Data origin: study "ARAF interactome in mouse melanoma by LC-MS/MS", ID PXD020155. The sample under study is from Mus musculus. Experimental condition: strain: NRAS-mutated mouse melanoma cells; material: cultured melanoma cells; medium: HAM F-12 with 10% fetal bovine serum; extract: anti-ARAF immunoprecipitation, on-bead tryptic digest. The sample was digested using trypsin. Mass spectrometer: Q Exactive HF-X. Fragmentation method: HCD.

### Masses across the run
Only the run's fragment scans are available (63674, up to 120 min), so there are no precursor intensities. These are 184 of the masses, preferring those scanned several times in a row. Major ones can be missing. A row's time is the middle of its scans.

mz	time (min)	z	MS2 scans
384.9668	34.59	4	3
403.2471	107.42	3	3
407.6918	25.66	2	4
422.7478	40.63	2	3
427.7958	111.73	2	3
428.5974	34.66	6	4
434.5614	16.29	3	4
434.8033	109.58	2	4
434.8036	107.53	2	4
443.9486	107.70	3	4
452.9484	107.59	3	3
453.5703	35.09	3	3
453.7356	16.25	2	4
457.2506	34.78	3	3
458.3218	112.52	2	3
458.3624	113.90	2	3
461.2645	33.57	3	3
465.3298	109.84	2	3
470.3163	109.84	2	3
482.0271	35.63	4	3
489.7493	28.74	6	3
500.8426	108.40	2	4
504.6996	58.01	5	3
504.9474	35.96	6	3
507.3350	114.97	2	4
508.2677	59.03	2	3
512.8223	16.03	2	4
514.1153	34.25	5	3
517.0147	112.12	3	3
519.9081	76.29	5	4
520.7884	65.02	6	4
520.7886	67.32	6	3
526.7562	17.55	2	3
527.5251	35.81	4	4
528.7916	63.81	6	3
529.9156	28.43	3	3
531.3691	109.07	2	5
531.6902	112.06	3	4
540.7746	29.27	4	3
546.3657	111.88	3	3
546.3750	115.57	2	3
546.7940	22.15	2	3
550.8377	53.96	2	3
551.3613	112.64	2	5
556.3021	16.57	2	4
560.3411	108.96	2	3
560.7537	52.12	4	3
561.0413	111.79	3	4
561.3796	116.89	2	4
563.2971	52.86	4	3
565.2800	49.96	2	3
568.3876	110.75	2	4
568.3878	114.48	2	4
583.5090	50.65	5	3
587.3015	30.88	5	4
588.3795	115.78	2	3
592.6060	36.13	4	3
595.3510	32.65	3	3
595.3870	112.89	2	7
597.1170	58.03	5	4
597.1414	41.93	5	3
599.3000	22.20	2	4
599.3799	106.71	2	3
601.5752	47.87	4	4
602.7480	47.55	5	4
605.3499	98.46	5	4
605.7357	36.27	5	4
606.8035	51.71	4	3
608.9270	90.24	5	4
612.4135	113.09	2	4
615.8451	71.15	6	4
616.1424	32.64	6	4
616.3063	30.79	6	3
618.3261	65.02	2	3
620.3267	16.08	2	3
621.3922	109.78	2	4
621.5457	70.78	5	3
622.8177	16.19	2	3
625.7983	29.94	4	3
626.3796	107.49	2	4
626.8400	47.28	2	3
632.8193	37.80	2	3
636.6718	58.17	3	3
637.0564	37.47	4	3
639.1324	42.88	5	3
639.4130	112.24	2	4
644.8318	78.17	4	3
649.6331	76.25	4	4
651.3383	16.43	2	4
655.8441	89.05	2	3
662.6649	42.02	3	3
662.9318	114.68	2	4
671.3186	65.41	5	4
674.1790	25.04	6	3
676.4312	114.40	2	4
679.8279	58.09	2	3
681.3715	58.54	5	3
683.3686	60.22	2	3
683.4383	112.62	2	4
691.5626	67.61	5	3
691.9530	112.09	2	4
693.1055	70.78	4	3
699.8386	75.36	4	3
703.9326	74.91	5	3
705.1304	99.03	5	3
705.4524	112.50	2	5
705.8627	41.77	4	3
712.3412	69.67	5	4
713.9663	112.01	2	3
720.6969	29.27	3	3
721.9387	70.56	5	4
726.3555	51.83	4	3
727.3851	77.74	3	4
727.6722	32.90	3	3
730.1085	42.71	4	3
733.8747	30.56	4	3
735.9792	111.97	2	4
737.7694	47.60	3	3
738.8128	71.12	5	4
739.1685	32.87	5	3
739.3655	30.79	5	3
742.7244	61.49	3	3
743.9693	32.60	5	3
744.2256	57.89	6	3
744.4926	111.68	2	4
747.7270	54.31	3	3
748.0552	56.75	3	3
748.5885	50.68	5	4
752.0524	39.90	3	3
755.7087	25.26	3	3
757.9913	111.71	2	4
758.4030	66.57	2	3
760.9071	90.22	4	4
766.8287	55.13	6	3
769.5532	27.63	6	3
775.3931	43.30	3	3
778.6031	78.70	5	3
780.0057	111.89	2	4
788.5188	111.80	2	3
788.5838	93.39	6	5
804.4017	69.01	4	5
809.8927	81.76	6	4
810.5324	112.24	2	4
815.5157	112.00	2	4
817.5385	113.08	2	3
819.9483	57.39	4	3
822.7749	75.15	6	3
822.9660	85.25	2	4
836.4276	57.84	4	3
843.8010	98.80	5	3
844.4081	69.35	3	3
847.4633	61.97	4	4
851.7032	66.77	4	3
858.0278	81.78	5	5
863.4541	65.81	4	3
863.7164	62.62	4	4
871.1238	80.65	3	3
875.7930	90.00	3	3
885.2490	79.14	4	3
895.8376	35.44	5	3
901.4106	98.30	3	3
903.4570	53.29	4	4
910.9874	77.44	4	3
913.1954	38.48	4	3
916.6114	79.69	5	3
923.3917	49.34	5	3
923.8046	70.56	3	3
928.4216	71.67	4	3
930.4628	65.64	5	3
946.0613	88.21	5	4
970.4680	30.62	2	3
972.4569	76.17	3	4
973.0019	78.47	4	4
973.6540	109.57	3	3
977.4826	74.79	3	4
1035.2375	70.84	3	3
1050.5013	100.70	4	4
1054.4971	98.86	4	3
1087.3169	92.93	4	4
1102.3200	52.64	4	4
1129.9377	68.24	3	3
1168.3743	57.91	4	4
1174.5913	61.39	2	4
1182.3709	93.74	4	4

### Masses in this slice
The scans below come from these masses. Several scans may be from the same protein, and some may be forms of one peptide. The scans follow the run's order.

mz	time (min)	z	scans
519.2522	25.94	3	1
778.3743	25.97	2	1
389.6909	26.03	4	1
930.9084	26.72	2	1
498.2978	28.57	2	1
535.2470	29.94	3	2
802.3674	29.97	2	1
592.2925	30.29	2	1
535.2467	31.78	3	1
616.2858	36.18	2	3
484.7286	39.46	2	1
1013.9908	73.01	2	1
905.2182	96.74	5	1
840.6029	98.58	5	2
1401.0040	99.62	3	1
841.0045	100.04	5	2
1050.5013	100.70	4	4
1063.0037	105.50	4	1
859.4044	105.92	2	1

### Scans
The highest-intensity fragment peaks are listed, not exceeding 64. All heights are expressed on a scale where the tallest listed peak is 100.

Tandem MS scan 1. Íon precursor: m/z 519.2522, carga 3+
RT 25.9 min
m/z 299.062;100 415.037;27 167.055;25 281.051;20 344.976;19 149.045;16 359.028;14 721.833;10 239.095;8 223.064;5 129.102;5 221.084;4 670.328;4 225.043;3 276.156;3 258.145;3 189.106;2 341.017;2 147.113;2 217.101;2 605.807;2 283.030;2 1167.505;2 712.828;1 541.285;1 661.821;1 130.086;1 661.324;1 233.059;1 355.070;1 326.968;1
Interpreted peaks:
mz,ion
147.113,y1
276.156,y2
541.285,y9 2+
605.807,y10 2+
670.328,y11 2+
721.833,y12 2+
217.101,b2
129.102,y1-H2O
130.086,y1-NH3
258.145,y2-H2O
661.324,y11-H2O 2+
661.821,y11-NH3 2+
712.828,y12-H2O 2+
189.106,a2
Best candidate: ICEEAFTRSKDEK
ID confidence: 90%

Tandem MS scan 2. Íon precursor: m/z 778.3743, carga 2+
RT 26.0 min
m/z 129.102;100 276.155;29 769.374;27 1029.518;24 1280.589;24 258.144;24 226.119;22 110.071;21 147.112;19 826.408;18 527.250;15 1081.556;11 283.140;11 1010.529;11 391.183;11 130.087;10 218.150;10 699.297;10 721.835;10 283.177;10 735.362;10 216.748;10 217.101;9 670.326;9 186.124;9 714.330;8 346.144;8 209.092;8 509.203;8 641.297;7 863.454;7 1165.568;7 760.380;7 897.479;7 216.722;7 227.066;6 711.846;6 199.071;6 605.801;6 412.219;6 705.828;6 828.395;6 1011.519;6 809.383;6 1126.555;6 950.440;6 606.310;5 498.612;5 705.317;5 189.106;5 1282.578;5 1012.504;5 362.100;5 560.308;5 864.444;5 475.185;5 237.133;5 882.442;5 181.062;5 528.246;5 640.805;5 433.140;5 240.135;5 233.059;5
Same neutral mass as scan 1, at another charge and at about the same time. Shared peaks include that scan's b2, y1, y2, y10 2+, y11 2+ and y12 2+.
Interpreted peaks:
mz,ion
147.112,y1
276.155,y2
391.183,y3
606.310,y5
863.454,y7
1010.529,y8
1081.556,y9
605.801,y10 2+
670.326,y11 2+
721.835,y12 2+
217.101,b2
346.144,b3
475.185,b4
950.440,b8
1165.568,b10
1280.589,b11
640.805,b11 2+
705.317,b12 2+
129.102,y1-H2O
130.087,y1-NH3
258.144,y2-H2O
189.106,a2
769.374,parent-H2O 2+
362.100,internal CEE
433.140,internal CEEA
Best candidate: ICEEAFTRSKDEK
ID confidence: 99%

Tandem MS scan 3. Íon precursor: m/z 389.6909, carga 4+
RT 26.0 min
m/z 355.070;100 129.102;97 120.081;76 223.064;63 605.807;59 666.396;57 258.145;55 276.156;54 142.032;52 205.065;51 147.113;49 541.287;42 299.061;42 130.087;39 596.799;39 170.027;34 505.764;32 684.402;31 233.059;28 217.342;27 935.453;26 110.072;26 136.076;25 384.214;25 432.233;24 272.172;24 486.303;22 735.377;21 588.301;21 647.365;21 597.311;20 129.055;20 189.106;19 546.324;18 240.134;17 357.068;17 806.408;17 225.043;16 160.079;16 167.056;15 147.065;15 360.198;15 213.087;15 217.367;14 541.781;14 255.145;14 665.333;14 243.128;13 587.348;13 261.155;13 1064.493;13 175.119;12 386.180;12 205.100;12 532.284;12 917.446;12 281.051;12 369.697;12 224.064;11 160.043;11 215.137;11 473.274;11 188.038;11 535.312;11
Same neutral mass as scan 1, in a different charge state and at about the same time. Recurring here: that scan's y1, y2, y9 2+ and y10 2+.
Interpreted peaks:
mz,ion
147.113,y1
276.156,y2
432.233,y7 2+
505.764,y8 2+
541.287,y9 2+
605.807,y10 2+
129.102,y1-H2O
130.087,y1-NH3
258.145,y2-H2O
588.301,y5-H2O
532.284,y9-H2O 2+
596.799,y10-H2O 2+
189.106,a2
120.081,imm. F
Best candidate: ICEEAFTRSKDEK
ID confidence: 99%

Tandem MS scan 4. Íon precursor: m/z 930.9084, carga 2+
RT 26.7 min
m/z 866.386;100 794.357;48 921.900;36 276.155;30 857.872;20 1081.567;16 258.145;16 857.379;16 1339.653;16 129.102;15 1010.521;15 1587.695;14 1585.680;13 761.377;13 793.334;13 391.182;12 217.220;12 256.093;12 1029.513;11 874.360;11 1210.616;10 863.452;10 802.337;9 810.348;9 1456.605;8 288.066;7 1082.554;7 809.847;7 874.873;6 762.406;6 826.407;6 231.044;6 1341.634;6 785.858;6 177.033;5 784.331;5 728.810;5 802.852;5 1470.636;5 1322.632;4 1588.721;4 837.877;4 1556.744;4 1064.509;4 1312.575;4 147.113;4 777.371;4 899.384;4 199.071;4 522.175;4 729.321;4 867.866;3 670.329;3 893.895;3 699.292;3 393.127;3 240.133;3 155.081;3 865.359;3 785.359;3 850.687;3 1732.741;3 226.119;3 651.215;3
Relative to scan 1, the neutral mass is about 305.07 Da heavier. Shared peaks include scan 1's y1, y2 and y11 2+. Shifted by that mass, divided by the ion's charge: that scan's b2 to 522.175, y12 2+ to 874.360.
Interpreted peaks:
mz,ion
147.113,y1
276.155,y2
391.182,y3
762.406,y6
863.452,y7
1010.521,y8
1081.567,y9
1210.616,y10
1339.653,y11
670.329,y11 2+
874.360,y12 2+
522.175,b2
651.215,b3
1470.636,b10
1585.680,b11
793.334,b11 2+
857.872,b12 2+
129.102,y1-H2O
258.145,y2-H2O
1322.632,y11-NH3
865.359,y12-H2O 2+
784.331,b11-H2O 2+
921.900,parent-H2O 2+
Best candidate: IC[Glutathione]EEAFTRSKDEK
ID confidence: 90%

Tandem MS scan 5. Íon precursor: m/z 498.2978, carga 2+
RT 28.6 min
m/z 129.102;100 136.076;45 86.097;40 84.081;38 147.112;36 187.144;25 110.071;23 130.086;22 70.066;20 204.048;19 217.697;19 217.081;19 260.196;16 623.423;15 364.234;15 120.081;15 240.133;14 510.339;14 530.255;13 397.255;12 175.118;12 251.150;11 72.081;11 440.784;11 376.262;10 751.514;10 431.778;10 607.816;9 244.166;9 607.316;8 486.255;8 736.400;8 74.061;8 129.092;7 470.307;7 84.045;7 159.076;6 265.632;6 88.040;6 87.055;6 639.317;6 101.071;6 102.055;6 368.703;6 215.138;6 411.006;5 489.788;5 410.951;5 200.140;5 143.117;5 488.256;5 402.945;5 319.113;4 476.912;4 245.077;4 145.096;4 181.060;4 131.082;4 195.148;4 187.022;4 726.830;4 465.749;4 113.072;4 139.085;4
Interpreted peaks:
mz,ion
147.112,y1
260.196,y2
397.255,y3
510.339,y4
623.423,y5
751.514,y6
376.262,y6 2+
440.784,y7 2+
245.077,b2
486.255,b4
736.400,b6
368.703,b6 2+
129.102,y1-H2O
130.086,y1-NH3
431.778,y7-H2O 2+
88.040,a1
217.081,a2
489.788,parent-NH3 2+
364.234,internal ILH
84.045,imm. E-H2O
84.081,imm. K-NH3
86.097,imm. L/I
102.055,imm. E
110.071,imm. H
Best candidate: DEKILHIK
ID confidence: 99%

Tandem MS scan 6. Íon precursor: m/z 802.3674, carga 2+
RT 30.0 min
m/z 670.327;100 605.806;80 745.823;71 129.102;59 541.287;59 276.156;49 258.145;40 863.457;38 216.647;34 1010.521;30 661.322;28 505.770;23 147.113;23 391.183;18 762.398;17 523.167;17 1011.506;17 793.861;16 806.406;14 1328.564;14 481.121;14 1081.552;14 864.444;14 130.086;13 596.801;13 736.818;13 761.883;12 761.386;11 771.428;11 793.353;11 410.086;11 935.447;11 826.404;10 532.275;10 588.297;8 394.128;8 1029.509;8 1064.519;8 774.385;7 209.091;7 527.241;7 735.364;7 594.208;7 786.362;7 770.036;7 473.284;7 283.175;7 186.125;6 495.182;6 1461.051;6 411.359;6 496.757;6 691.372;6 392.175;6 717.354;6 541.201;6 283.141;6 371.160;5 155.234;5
Relative to scan 1, this peptide measures about 47.99 Da heavier. The peaks in common include scan 1's y1, y2, y9 2+, y10 2+ and y11 2+. Moved by the same mass, divided by the ion's charge: that scan's y12 2+ to 745.823.
Interpreted peaks:
mz,ion
147.113,y1
276.156,y2
391.183,y3
762.398,y6
863.457,y7
1010.521,y8
505.770,y8 2+
1081.552,y9
541.287,y9 2+
605.806,y10 2+
670.327,y11 2+
745.823,y12 2+
394.128,b3
523.167,b4
594.208,b5
1328.564,b11
129.102,y1-H2O
130.086,y1-NH3
258.145,y2-H2O
588.297,y5-H2O
496.757,y8-H2O 2+
1064.519,y9-NH3
532.275,y9-H2O 2+
596.801,y10-H2O 2+
661.322,y11-H2O 2+
736.818,y12-H2O 2+
793.353,parent-H2O 2+
793.861,parent-NH3 2+
410.086,internal C[Trioxidation]EE
473.284,internal TRSK
481.121,internal C[Trioxidation]EEA
Best candidate: IC[Trioxidation]EEAFTRSKDEK
ID confidence: 90%

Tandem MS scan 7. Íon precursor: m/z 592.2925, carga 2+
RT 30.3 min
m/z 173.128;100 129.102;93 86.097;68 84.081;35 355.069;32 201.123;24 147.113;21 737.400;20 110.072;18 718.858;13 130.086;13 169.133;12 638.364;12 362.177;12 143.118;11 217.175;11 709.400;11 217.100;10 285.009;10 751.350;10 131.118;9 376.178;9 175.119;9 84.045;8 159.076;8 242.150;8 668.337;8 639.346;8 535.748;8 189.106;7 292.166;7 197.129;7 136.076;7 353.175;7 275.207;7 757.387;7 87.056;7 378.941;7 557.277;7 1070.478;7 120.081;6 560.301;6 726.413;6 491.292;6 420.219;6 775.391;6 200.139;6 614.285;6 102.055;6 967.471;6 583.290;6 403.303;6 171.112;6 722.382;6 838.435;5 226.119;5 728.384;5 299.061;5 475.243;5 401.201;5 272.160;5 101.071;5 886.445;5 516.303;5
Compared with scan 2, this peptide measures about 372.16 Da lighter. Shared peaks include that scan's b2 and y1. Shifted by that mass, divided by the ion's charge: scan 2's y7 to 491.292 (y4 here), y8 to 638.364 (y5 here), y9 to 709.400 (y6 here), y12 2+ to 535.748 (y9 2+ here).
Interpreted peaks:
mz,ion
147.113,y1
491.292,y4
638.364,y5
709.400,y6
838.435,y7
967.471,y8
1070.478,y9
535.748,y9 2+
217.100,b2
129.102,y1-H2O
130.086,y1-NH3
475.243,y8-H2O 2+
189.106,a2
583.290,parent-H2O 2+
84.045,imm. E-H2O
84.081,imm. K-NH3
86.097,imm. L/I
102.055,imm. E
120.081,imm. F
Best candidate: ICEEAFTRSK
ID confidence: 99%

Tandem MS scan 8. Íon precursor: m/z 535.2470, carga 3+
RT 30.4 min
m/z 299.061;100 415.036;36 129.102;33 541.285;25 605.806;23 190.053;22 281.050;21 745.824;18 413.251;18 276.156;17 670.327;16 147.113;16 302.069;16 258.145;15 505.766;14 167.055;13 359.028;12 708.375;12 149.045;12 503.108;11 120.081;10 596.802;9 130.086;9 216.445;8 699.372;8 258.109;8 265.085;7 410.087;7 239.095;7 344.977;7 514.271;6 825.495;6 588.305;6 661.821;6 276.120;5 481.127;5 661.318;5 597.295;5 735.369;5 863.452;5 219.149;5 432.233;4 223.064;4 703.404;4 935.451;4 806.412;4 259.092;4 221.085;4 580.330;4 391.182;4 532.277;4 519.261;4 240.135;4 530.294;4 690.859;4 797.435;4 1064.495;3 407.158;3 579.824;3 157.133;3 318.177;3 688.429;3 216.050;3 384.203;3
The same neutral mass as scan 6, in a different charge state and at about the same time. Recurring here: scan 6's y2, y3, y7, y8 2+, y9 2+, y10 2+, y11 2+ and y12 2+.
Interpreted peaks:
mz,ion
147.113,y1
276.156,y2
391.182,y3
863.452,y7
432.233,y7 2+
505.766,y8 2+
541.285,y9 2+
605.806,y10 2+
670.327,y11 2+
745.824,y12 2+
265.085,b2
129.102,y1-H2O
130.086,y1-NH3
258.145,y2-H2O
532.277,y9-H2O 2+
596.802,y10-H2O 2+
597.295,y10-NH3 2+
661.318,y11-H2O 2+
410.087,internal C[Trioxidation]EE
481.127,internal C[Trioxidation]EEA
120.081,imm. F
661.821,y11-H2O 2+ 13C
Best candidate: IC[Trioxidation]EEAFTRSKDEK
ID confidence: 90%

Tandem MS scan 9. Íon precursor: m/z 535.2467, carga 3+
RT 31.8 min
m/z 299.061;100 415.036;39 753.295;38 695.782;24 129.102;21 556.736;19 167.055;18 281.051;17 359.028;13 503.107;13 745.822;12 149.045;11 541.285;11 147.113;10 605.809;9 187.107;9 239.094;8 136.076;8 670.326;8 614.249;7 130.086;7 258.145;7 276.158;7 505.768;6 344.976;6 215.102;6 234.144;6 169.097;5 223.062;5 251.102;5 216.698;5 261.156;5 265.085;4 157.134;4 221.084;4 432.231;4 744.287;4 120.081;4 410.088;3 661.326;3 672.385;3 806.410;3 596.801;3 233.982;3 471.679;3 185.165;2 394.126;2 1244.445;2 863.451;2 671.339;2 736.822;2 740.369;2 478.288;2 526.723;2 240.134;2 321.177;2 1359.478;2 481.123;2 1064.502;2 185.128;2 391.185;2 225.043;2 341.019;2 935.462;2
Same precursor as scan 8. Shared peaks include that scan's y3, y7, y7 2+, y8 2+, y9 2+, y10 2+, y11 2+ and y12 2+.
Interpreted peaks:
mz,ion
147.113,y1
276.158,y2
391.185,y3
863.451,y7
432.231,y7 2+
505.768,y8 2+
541.285,y9 2+
605.809,y10 2+
670.326,y11 2+
745.822,y12 2+
265.085,b2
394.126,b3
129.102,y1-H2O
130.086,y1-NH3
258.145,y2-H2O
596.801,y10-H2O 2+
661.326,y11-H2O 2+
736.822,y12-H2O 2+
120.081,imm. F
Best candidate: IC[Trioxidation]EEAFTRSKDEK
ID confidence: 90%

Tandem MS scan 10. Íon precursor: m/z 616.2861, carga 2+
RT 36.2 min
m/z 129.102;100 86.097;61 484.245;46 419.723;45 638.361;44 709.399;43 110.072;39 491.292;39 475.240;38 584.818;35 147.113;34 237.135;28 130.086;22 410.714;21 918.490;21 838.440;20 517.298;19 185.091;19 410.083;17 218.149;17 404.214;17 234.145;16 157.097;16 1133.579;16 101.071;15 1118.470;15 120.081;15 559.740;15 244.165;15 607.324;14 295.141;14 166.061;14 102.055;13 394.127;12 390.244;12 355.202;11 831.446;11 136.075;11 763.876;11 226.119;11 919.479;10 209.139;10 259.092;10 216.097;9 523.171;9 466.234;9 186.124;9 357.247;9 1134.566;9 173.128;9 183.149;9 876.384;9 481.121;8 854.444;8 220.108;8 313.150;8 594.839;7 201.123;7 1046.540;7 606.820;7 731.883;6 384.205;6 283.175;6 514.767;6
Compared with scan 7, the neutral mass is about 47.99 Da heavier. Recurring here: that scan's y1, y4, y5, y6 and y7. Shifted by that mass, divided by the ion's charge: that scan's y9 to 1118.470, y9 2+ to 559.740.
Interpreted peaks:
mz,ion
147.113,y1
234.145,y2
390.244,y3
491.292,y4
638.361,y5
709.399,y6
355.202,y6 2+
838.440,y7
419.723,y7 2+
484.245,y8 2+
1118.470,y9
559.740,y9 2+
394.127,b3
523.171,b4
129.102,y1-H2O
130.086,y1-NH3
410.714,y7-H2O 2+
475.240,y8-H2O 2+
259.092,internal EE
410.083,internal C[Trioxidation]EE
481.121,internal C[Trioxidation]EEA
86.097,imm. L/I
102.055,imm. E
120.081,imm. F
Best candidate: IC[Trioxidation]EEAFTRSK
ID confidence: 90%

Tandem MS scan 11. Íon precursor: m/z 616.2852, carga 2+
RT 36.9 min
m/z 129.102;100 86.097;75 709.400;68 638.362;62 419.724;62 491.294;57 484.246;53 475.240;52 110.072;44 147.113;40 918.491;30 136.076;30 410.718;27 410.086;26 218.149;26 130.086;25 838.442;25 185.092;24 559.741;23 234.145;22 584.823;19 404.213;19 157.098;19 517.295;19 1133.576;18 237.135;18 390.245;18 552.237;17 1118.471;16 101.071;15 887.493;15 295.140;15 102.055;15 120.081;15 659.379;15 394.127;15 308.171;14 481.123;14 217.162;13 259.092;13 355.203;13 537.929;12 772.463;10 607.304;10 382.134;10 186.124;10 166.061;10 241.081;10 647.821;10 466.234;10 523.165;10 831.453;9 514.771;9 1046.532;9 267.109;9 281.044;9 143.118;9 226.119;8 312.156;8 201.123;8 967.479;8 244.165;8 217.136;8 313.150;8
The same precursor as scan 10. Shared peaks include scan 10's y5, y6, y6 2+, y7, y7 2+, y8 2+, y9 and y9 2+.
Interpreted peaks:
mz,ion
147.113,y1
234.145,y2
390.245,y3
491.294,y4
638.362,y5
709.400,y6
355.203,y6 2+
838.442,y7
419.724,y7 2+
967.479,y8
484.246,y8 2+
1118.471,y9
559.741,y9 2+
394.127,b3
523.165,b4
129.102,y1-H2O
130.086,y1-NH3
410.718,y7-H2O 2+
475.240,y8-H2O 2+
241.081,internal EE-H2O
259.092,internal EE
281.044,internal C[Trioxidation]E
410.086,internal C[Trioxidation]EE
481.123,internal C[Trioxidation]EEA
86.097,imm. L/I
102.055,imm. E
120.081,imm. F
Best candidate: IC[Trioxidation]EEAFTRSK
ID confidence: 90%

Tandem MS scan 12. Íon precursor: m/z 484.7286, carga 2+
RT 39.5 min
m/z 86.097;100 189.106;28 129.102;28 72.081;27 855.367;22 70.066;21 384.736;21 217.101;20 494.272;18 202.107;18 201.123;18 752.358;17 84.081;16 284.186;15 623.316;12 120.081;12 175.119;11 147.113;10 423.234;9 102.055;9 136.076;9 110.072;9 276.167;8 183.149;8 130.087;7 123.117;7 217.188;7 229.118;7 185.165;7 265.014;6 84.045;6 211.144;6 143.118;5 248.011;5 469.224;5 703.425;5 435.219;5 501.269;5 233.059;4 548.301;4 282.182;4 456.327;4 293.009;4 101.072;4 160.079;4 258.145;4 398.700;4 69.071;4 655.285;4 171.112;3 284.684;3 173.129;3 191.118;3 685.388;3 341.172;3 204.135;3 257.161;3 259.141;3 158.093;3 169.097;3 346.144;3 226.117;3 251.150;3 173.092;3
Compared with scan 7, this peptide measures about 215.13 Da lighter. The peaks in common include that scan's b2. Moved by the same mass: scan 7's y4 to 276.167 (y2 here), y5 to 423.234 (y3 here), y6 to 494.272 (y4 here), y7 to 623.316 (y5 here), y8 to 752.358 (y6 here).
Interpreted peaks:
mz,ion
175.119,y1
276.167,y2
423.234,y3
494.272,y4
623.316,y5
752.358,y6
855.367,y7
217.101,b2
346.144,b3
158.093,y1-NH3
259.141,y2-NH3
189.106,a2
233.059,internal CE
84.045,imm. E-H2O
86.097,imm. L/I
102.055,imm. E
120.081,imm. F
Best candidate: ICEEAFTR
ID confidence: 99%

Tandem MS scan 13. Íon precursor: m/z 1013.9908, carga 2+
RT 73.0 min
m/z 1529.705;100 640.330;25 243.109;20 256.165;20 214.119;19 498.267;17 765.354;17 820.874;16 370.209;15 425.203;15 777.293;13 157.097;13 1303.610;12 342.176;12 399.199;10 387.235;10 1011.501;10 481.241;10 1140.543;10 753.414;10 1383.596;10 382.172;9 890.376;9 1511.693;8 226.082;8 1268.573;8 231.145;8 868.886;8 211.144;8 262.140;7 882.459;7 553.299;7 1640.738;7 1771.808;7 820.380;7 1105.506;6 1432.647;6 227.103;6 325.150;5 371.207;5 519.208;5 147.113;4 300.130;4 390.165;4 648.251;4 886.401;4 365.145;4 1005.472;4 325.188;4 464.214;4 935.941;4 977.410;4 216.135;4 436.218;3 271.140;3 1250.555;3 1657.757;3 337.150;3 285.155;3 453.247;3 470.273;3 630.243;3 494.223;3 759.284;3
Interpreted peaks:
mz,ion
147.113,y1
262.140,y2
425.203,y3
553.299,y4
640.330,y5
753.414,y6
882.459,y7
1011.501,y8
1140.543,y9
1303.610,y10
1432.647,y11
1529.705,y12
765.354,y12 2+
1657.757,y13
1771.808,y14
886.401,y14 2+
935.941,y15 2+
157.097,b2
256.165,b3
370.209,b4
498.267,b5
1511.693,y12-H2O
1640.738,y13-NH3
820.380,y13-H2O 2+
820.874,y13-NH3 2+
481.241,b5-NH3
470.273,a5
1005.472,parent-NH3 2+
214.119,internal VN
216.135,internal SK
227.103,internal PE
243.109,internal NQ
342.176,internal VNQ
390.165,internal PEY
494.223,internal SKYD
519.208,internal PEYE
648.251,internal PEYEE
777.293,internal PEYEEE
Best candidate: GVVNQPEYEEEISKYDK
ID confidence: 90%

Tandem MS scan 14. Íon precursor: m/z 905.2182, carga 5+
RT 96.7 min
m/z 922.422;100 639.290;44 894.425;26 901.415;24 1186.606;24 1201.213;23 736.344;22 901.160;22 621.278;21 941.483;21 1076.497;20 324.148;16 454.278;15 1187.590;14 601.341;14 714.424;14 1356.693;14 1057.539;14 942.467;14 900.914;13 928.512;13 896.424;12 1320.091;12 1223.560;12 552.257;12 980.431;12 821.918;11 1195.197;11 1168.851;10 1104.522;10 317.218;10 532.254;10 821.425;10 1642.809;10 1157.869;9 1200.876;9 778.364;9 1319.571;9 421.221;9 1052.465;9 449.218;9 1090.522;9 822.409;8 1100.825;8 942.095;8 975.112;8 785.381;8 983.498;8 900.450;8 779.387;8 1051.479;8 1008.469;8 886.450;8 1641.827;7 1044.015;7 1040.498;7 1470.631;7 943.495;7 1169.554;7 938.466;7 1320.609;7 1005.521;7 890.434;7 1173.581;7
Interpreted peaks:
mz,ion
317.218,y3
454.278,y4
601.341,y5
714.424,y6
928.512,y8
1186.606,y10
1356.693,y12
1641.827,y15
821.425,y15 2+
1051.479,y26 3+
1200.876,y30 3+
324.148,b2
552.257,b4
639.290,b5
736.344,b6
922.422,b7
1076.497,b9
1223.560,b10
621.278,b5-H2O
1104.522,b19-NH3 2+
894.425,a7
449.218,internal PGFF
1201.213,y30 3+ 13C
Best candidate: HWLDSPWPGFFTLDGQPRSM[Oxidation]TC[Glutathione]PSTGLEEDVLFHIGK
ID confidence: 25%
Lower-ranked matches: HWLDSPWPGFFTLDGQP[Oxidation]RSMTC[Glutathione]PSTGLEEDVLFHIGK 5%
Too few site-determining ions to place the modification firmly.

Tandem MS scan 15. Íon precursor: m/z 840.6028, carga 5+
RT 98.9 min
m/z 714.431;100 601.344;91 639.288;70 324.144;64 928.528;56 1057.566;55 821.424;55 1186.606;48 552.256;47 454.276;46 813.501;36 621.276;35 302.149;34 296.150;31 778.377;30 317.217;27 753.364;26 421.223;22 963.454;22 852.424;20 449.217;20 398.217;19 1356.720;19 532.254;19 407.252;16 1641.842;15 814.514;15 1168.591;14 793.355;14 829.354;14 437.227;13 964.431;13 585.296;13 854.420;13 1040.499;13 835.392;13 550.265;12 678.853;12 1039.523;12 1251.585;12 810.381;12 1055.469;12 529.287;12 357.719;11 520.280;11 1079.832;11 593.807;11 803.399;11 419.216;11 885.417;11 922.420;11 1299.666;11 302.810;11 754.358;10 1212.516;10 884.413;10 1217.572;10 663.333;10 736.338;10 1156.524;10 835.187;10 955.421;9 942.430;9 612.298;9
Interpreted peaks:
mz,ion
317.217,y3
454.276,y4
601.344,y5
714.431,y6
357.719,y6 2+
813.501,y7
407.252,y7 2+
928.528,y8
1057.566,y9
529.287,y9 2+
1186.606,y10
593.807,y10 2+
1356.720,y12
678.853,y12 2+
1641.842,y15
821.424,y15 2+
324.144,b2
437.227,b3
552.256,b4
639.288,b5
736.338,b6
922.420,b7
520.280,y9-H2O 2+
1168.591,y10-H2O
585.296,y10-NH3 2+
419.216,b3-H2O
621.276,b5-H2O
296.150,a2
398.217,internal LFH
Best candidate: HWLDSPWP[Oxidation]GFFTLD[Dehydrated]GQPRSMTCPSTGLEEDVLFHIGK
ID confidence: 40%
Lower-ranked matches: HWLDSPWPGFFTLD[Dehydrated]GQPRSM[Oxidation]TCPSTGLEEDVLFHIGK 20%; HWLDSPWPGFFT[Dehydrated]LDGQPRSM[Oxidation]TCPSTGLEEDVLFHIGK 10%; HWLDSPWPGFFTLDGQPRSM[Oxidation]T[Dehydrated]CPSTGLEEDVLFHIGK 5%
Too few site-determining ions to place the modification firmly.

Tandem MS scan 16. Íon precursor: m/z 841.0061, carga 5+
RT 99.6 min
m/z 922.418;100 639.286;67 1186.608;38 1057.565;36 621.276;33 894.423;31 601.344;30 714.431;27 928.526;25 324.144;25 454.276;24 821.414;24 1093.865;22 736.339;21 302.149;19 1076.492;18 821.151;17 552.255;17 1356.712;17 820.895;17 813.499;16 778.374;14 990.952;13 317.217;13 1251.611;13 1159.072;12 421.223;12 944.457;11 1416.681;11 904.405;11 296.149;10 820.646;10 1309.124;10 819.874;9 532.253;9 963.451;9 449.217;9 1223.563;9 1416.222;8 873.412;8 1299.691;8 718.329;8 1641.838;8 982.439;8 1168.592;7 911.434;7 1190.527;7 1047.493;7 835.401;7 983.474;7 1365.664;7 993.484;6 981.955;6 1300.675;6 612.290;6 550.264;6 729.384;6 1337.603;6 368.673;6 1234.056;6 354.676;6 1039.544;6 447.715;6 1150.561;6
Interpreted peaks:
mz,ion
317.217,y3
454.276,y4
601.344,y5
714.431,y6
813.499,y7
928.526,y8
1057.565,y9
1186.608,y10
1299.691,y11
1356.712,y12
729.384,y13 2+
1641.838,y15
1159.072,y21 2+
1251.611,y23 2+
1309.124,y24 2+
1365.664,y25 2+
944.457,y26 3+
993.484,y27 3+
1093.865,y30 3+
324.144,b2
552.255,b4
639.286,b5
736.339,b6
368.673,b6 2+
922.418,b7
1076.492,b9
1223.563,b10
612.290,b10 2+
1039.544,y9-H2O
1168.592,y10-H2O
1150.561,y21-NH3 2+
621.276,b5-H2O
718.329,b6-H2O
904.405,b7-H2O
296.149,a2
894.423,a7
302.149,internal PGF
449.217,internal PGFF
550.264,internal PGFFT
Best candidate: HWLDSPWPGFFTLDGQPRSMTCPSTGLEEDVLFHIGK
ID confidence: 99%

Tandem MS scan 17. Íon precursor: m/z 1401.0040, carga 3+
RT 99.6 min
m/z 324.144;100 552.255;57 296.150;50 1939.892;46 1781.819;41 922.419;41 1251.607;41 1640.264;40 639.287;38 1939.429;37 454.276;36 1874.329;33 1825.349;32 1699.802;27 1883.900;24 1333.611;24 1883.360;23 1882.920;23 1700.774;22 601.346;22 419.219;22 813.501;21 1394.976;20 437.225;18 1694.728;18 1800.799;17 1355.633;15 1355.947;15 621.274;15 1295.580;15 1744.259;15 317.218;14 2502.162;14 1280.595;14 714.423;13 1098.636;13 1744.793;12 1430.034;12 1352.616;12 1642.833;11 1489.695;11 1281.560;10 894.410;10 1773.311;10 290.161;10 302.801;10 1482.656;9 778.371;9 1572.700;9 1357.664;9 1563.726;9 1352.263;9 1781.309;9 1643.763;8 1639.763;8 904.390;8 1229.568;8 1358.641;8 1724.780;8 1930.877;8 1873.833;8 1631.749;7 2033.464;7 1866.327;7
The same neutral mass as scan 16, in a different charge state and at about the same time. The peaks in common include scan 16's b5, b7, y3, y4, y5, y6, y7 and y23 2+.
Interpreted peaks:
mz,ion
317.218,y3
454.276,y4
601.346,y5
714.423,y6
813.501,y7
2502.162,y23
1251.607,y23 2+
1489.695,y27 2+
1640.264,y30 2+
1825.349,y33 2+
1882.920,y34 2+
1939.429,y35 2+
324.144,b2
437.225,b3
552.255,b4
639.287,b5
922.419,b7
1699.802,b14
1280.595,b22 2+
1572.700,b28 2+
1694.728,b30 2+
1744.259,b31 2+
1800.799,b32 2+
1874.329,b33 2+
1631.749,y30-NH3 2+
419.219,b3-H2O
621.274,b5-H2O
1352.616,b11-H2O
1563.726,b28-H2O 2+
296.150,a2
1394.976,parent-H2O 3+
Best candidate: HWLDSPWPGFFTLDGQPRSMTCPSTGLEEDVLFHIGK
ID confidence: 90%

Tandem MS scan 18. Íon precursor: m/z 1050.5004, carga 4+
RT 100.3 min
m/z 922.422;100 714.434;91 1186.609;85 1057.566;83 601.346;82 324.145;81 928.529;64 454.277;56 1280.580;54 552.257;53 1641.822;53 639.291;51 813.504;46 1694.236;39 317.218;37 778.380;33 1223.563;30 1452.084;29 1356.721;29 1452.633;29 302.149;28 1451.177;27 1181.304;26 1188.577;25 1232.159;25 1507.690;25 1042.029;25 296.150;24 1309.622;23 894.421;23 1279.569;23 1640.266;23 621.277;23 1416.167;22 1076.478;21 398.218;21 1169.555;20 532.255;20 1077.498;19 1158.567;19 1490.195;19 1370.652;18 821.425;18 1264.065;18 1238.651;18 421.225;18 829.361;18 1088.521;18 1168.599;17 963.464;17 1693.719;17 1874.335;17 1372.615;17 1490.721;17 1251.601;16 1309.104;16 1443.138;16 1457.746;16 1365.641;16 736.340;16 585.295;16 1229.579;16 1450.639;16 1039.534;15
Interpreted peaks:
mz,ion
317.218,y3
454.277,y4
601.346,y5
714.434,y6
813.504,y7
928.529,y8
1057.566,y9
1186.609,y10
1356.721,y12
1457.746,y13
1641.822,y15
821.425,y15 2+
778.380,y21 3+
324.145,b2
552.257,b4
639.291,b5
736.340,b6
922.422,b7
1076.478,b9
1223.563,b10
1370.652,b11
1279.569,b22 2+
1450.639,b26 2+
1693.719,b30 2+
1168.599,y10-H2O
585.295,y10-NH3 2+
1158.567,y21-NH3 2+
621.277,b5-H2O
296.150,a2
894.421,a7
302.149,internal PGF
398.218,internal LFH
Best candidate: HWLDSPWPGFFTLD[Dehydrated]GQPRSM[Oxidation]TCPSTGLEEDVLFHIGK
ID confidence: 30%
Lower-ranked matches: HWLDSPWPGFFT[Dehydrated]LDGQPRSM[Oxidation]TCPSTGLEEDVLFHIGK 15%; HWLDSPWPGFFTLDGQPRSM[Oxidation]T[Dehydrated]CPSTGLEEDVLFHIGK 15%; HWLDSPWPGFFTLDGQPRS[Dehydrated]M[Oxidation]TCPSTGLEEDVLFHIGK 15%
Too few site-determining ions to place the modification firmly.

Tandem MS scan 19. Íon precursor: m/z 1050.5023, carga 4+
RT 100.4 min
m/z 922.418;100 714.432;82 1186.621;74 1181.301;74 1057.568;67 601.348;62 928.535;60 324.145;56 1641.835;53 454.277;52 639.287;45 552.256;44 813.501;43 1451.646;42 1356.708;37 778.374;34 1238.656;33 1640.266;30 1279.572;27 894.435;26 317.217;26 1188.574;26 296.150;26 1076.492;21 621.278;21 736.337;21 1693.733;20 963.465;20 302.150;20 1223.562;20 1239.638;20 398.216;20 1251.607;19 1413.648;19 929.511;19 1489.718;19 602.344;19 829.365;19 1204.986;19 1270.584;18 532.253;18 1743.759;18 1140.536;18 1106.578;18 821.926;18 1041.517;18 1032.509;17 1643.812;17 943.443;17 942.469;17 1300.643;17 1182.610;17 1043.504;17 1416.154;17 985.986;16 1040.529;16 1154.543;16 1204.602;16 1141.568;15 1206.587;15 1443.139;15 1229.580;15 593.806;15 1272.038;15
Interpreted peaks:
mz,ion
317.217,y3
454.277,y4
601.348,y5
714.432,y6
813.501,y7
928.535,y8
1057.568,y9
1186.621,y10
593.806,y10 2+
1356.708,y12
1641.835,y15
778.374,y21 3+
324.145,b2
552.256,b4
639.287,b5
736.337,b6
922.418,b7
1076.492,b9
1223.562,b10
1279.572,b22 2+
1693.733,b30 2+
1040.529,y9-NH3
621.278,b5-H2O
1270.584,b22-H2O 2+
296.150,a2
302.150,internal PGF
398.216,internal LFH
Best candidate: HWLDSPWPGFFTLD[Dehydrated]GQPRSM[Oxidation]TCPSTGLEEDVLFHIGK
ID confidence: 15%
Lower-ranked matches: HWLDSPWPGFFT[Dehydrated]LDGQPRSM[Oxidation]TCPSTGLEEDVLFHIGK 5%; HWLDSPWPGFFTLDGQPRSM[Oxidation]T[Dehydrated]CPSTGLEEDVLFHIGK 5%; HWLDSPWPGFFTLDGQPRS[Dehydrated]M[Oxidation]TCPSTGLEEDVLFHIGK 5%
Too few site-determining ions to place the modification firmly.

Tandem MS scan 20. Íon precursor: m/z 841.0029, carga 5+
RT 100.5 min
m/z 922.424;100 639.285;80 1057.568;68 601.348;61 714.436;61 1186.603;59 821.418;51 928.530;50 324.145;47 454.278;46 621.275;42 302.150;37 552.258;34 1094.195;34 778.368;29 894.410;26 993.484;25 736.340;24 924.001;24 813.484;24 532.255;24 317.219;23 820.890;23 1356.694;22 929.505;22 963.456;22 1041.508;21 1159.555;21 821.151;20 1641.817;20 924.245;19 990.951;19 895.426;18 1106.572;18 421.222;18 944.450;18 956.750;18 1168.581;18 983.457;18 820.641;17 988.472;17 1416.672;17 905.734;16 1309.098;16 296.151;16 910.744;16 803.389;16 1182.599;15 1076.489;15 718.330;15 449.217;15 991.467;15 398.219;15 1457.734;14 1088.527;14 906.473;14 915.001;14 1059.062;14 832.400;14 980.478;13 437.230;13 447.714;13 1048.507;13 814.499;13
The same neutral mass as scan 17, at another charge. The peaks in common include that scan's b4, b5, b7, y3, y4, y5, y6 and y7.
Interpreted peaks:
mz,ion
317.219,y3
454.278,y4
601.348,y5
714.436,y6
813.484,y7
928.530,y8
1057.568,y9
1186.603,y10
1356.694,y12
1641.817,y15
821.418,y15 2+
1309.098,y24 2+
944.450,y26 3+
993.484,y27 3+
324.145,b2
437.230,b3
552.258,b4
639.285,b5
736.340,b6
922.424,b7
1076.489,b9
991.467,b17 2+
1168.581,y10-H2O
980.478,y18-NH3 2+
621.275,b5-H2O
718.330,b6-H2O
296.151,a2
302.150,internal PGF
398.219,internal LFH
449.217,internal PGFF
Best candidate: HWLDSPWPGFFTLDGQPRSMTCPSTGLEEDVLFHIGK
ID confidence: 99%

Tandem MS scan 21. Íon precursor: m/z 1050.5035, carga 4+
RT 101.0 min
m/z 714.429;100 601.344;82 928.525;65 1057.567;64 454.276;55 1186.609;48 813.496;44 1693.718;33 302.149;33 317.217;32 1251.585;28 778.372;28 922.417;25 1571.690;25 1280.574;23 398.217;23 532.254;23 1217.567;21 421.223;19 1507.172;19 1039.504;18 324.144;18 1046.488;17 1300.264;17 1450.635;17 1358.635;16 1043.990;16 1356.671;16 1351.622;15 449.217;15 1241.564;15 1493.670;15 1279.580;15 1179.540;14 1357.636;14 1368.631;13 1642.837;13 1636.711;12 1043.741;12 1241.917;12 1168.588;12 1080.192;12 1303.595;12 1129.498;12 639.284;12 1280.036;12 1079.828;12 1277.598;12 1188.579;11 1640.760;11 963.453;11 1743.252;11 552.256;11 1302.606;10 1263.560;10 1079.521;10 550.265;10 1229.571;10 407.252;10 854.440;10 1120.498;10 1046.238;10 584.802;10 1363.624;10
Interpreted peaks:
mz,ion
317.217,y3
454.276,y4
601.344,y5
714.429,y6
813.496,y7
407.252,y7 2+
928.525,y8
1057.567,y9
1186.609,y10
1356.671,y25 2+
324.144,b2
552.256,b4
639.284,b5
922.417,b7
1279.580,b22 2+
1450.635,b26 2+
1507.172,b27 2+
1571.690,b28 2+
1693.718,b30 2+
1129.498,b30 3+
1743.252,b31 2+
1351.622,b36 3+
1168.588,y10-H2O
584.802,y10-H2O 2+
1368.631,b11-H2O
1046.238,parent-NH3 4+
398.217,internal LFH
1046.488,parent-NH3 4+ 13C
Best candidate: HWLDSPWP[Oxidation]GFFTLD[Dehydrated]GQPRSMTCPSTGLEEDVLFHIGK
ID confidence: 30%

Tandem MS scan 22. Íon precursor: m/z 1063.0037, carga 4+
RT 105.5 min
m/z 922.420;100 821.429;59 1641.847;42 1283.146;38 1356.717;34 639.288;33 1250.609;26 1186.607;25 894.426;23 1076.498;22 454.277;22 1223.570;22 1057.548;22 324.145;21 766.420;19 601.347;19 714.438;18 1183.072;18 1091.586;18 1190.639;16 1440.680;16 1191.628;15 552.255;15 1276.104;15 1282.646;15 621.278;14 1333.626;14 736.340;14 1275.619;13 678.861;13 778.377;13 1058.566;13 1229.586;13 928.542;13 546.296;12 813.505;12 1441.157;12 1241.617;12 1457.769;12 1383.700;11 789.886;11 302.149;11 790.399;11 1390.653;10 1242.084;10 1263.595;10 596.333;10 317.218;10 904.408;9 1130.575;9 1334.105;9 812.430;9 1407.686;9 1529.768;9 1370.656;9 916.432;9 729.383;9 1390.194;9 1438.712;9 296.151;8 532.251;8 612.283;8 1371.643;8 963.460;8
Compared with scan 16, the neutral mass is about 47.99 Da heavier. The peaks in common include scan 16's y6, y7, y8, y9, y10, y12, y13 2+ and y15. Shifted by that mass, divided by the ion's charge: that scan's y21 2+ to 1183.072, y23 2+ to 1275.619.
Interpreted peaks:
mz,ion
317.218,y3
454.277,y4
601.347,y5
714.438,y6
813.505,y7
928.542,y8
1057.548,y9
1186.607,y10
1356.717,y12
678.861,y12 2+
1457.769,y13
729.383,y13 2+
1641.847,y15
821.429,y15 2+
1183.072,y21 2+
1275.619,y23 2+
324.145,b2
552.255,b4
639.288,b5
736.340,b6
922.420,b7
1076.498,b9
1223.570,b10
612.283,b10 2+
1370.656,b11
1282.646,y11-NH3
812.430,y15-H2O 2+
621.278,b5-H2O
904.408,b7-H2O
296.151,a2
894.426,a7
302.149,internal PGF
Best candidate: HWLDSPWPGFFTLDGQPRSMTC[Trioxidation]PSTGLEEDVLFHIGK
ID confidence: 80%

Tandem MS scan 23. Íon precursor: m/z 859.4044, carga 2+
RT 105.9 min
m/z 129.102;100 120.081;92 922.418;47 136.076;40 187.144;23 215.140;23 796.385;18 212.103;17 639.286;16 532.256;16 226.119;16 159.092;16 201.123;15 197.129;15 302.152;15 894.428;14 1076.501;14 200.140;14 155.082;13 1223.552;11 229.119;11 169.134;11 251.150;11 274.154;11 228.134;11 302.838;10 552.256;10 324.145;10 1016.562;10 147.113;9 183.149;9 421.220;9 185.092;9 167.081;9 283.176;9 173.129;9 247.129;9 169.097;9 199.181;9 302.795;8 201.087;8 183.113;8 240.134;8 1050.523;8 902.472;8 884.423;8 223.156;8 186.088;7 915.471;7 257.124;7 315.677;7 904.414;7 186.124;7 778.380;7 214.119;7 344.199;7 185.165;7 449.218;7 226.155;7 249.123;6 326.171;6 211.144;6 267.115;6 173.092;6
Relative to scan 20, the neutral mass is about 2483.18 Da lighter. Shared peaks include that scan's b2, b4, b5, b7 and b9.
Interpreted peaks:
mz,ion
247.129,y2
796.385,y7
324.145,b2
552.256,b4
639.286,b5
922.418,b7
1076.501,b9
1223.552,b10
229.119,y2-H2O
778.380,y7-H2O
904.414,b7-H2O
894.428,a7
302.152,internal PGF
449.218,internal PGFF
120.081,imm. F
159.092,imm. W
Best candidate: HWLDSPWPGFFTLD
ID confidence: 99%

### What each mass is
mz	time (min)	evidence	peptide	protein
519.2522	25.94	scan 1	ICEEAFTRSKDEK	Ogdh
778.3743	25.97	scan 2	ICEEAFTRSKDEK	Ogdh
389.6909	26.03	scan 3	ICEEAFTRSKDEK	Ogdh
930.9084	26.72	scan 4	IC[Glutathione]EEAFTRSKDEK	Ogdh
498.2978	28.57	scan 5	DEKILHIK	Ogdh
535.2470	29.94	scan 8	IC[Trioxidation]EEAFTRSKDEK	Ogdh
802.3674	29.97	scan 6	IC[Trioxidation]EEAFTRSKDEK	Ogdh
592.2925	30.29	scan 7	ICEEAFTRSK	Ogdh
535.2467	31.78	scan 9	IC[Trioxidation]EEAFTRSKDEK	Ogdh
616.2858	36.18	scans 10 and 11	IC[Trioxidation]EEAFTRSK	Ogdh
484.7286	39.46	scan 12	ICEEAFTR	Ogdh
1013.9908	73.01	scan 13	GVVNQPEYEEEISKYDK	Ogdh
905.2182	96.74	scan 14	HWLDSPWPGFFTLDGQPRSM[Oxidation]TC[Glutathione]PSTGLEEDVLFHIGK (only a guess)	Ogdh, if the peptide is right
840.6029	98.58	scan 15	HWLDSPWP[Oxidation]GFFTLD[Dehydrated]GQPRSMTCPSTGLEEDVLFHIGK (only a guess)	Ogdh, if the peptide is right
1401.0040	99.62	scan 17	HWLDSPWPGFFTLDGQPRSMTCPSTGLEEDVLFHIGK	Ogdh
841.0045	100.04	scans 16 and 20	HWLDSPWPGFFTLDGQPRSMTCPSTGLEEDVLFHIGK	Ogdh
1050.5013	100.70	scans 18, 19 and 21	HWLDSPWPGFFTLD[Dehydrated]GQPRSM[Oxidation]TCPSTGLEEDVLFHIGK (only a guess)	Ogdh, if the peptide is right
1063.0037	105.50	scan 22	HWLDSPWPGFFTLDGQPRSMTC[Trioxidation]PSTGLEEDVLFHIGK (uncertain)	Ogdh, if the peptide is right
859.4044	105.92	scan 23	HWLDSPWPGFFTLD	Ogdh

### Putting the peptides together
- Scans 1, 2, 3, 4, 5, 6, 7, 8, 9, 10, 11, 12, 13, 16, 17, 20 and 23: 7 peptides of 2-oxoglutarate dehydrogenase complex component E1 (Ogdh, Q60597). These scans cover residues 548-619 of its 1023 residues. Scans 14, 15, 18, 19, 21 and 22 may belong here too.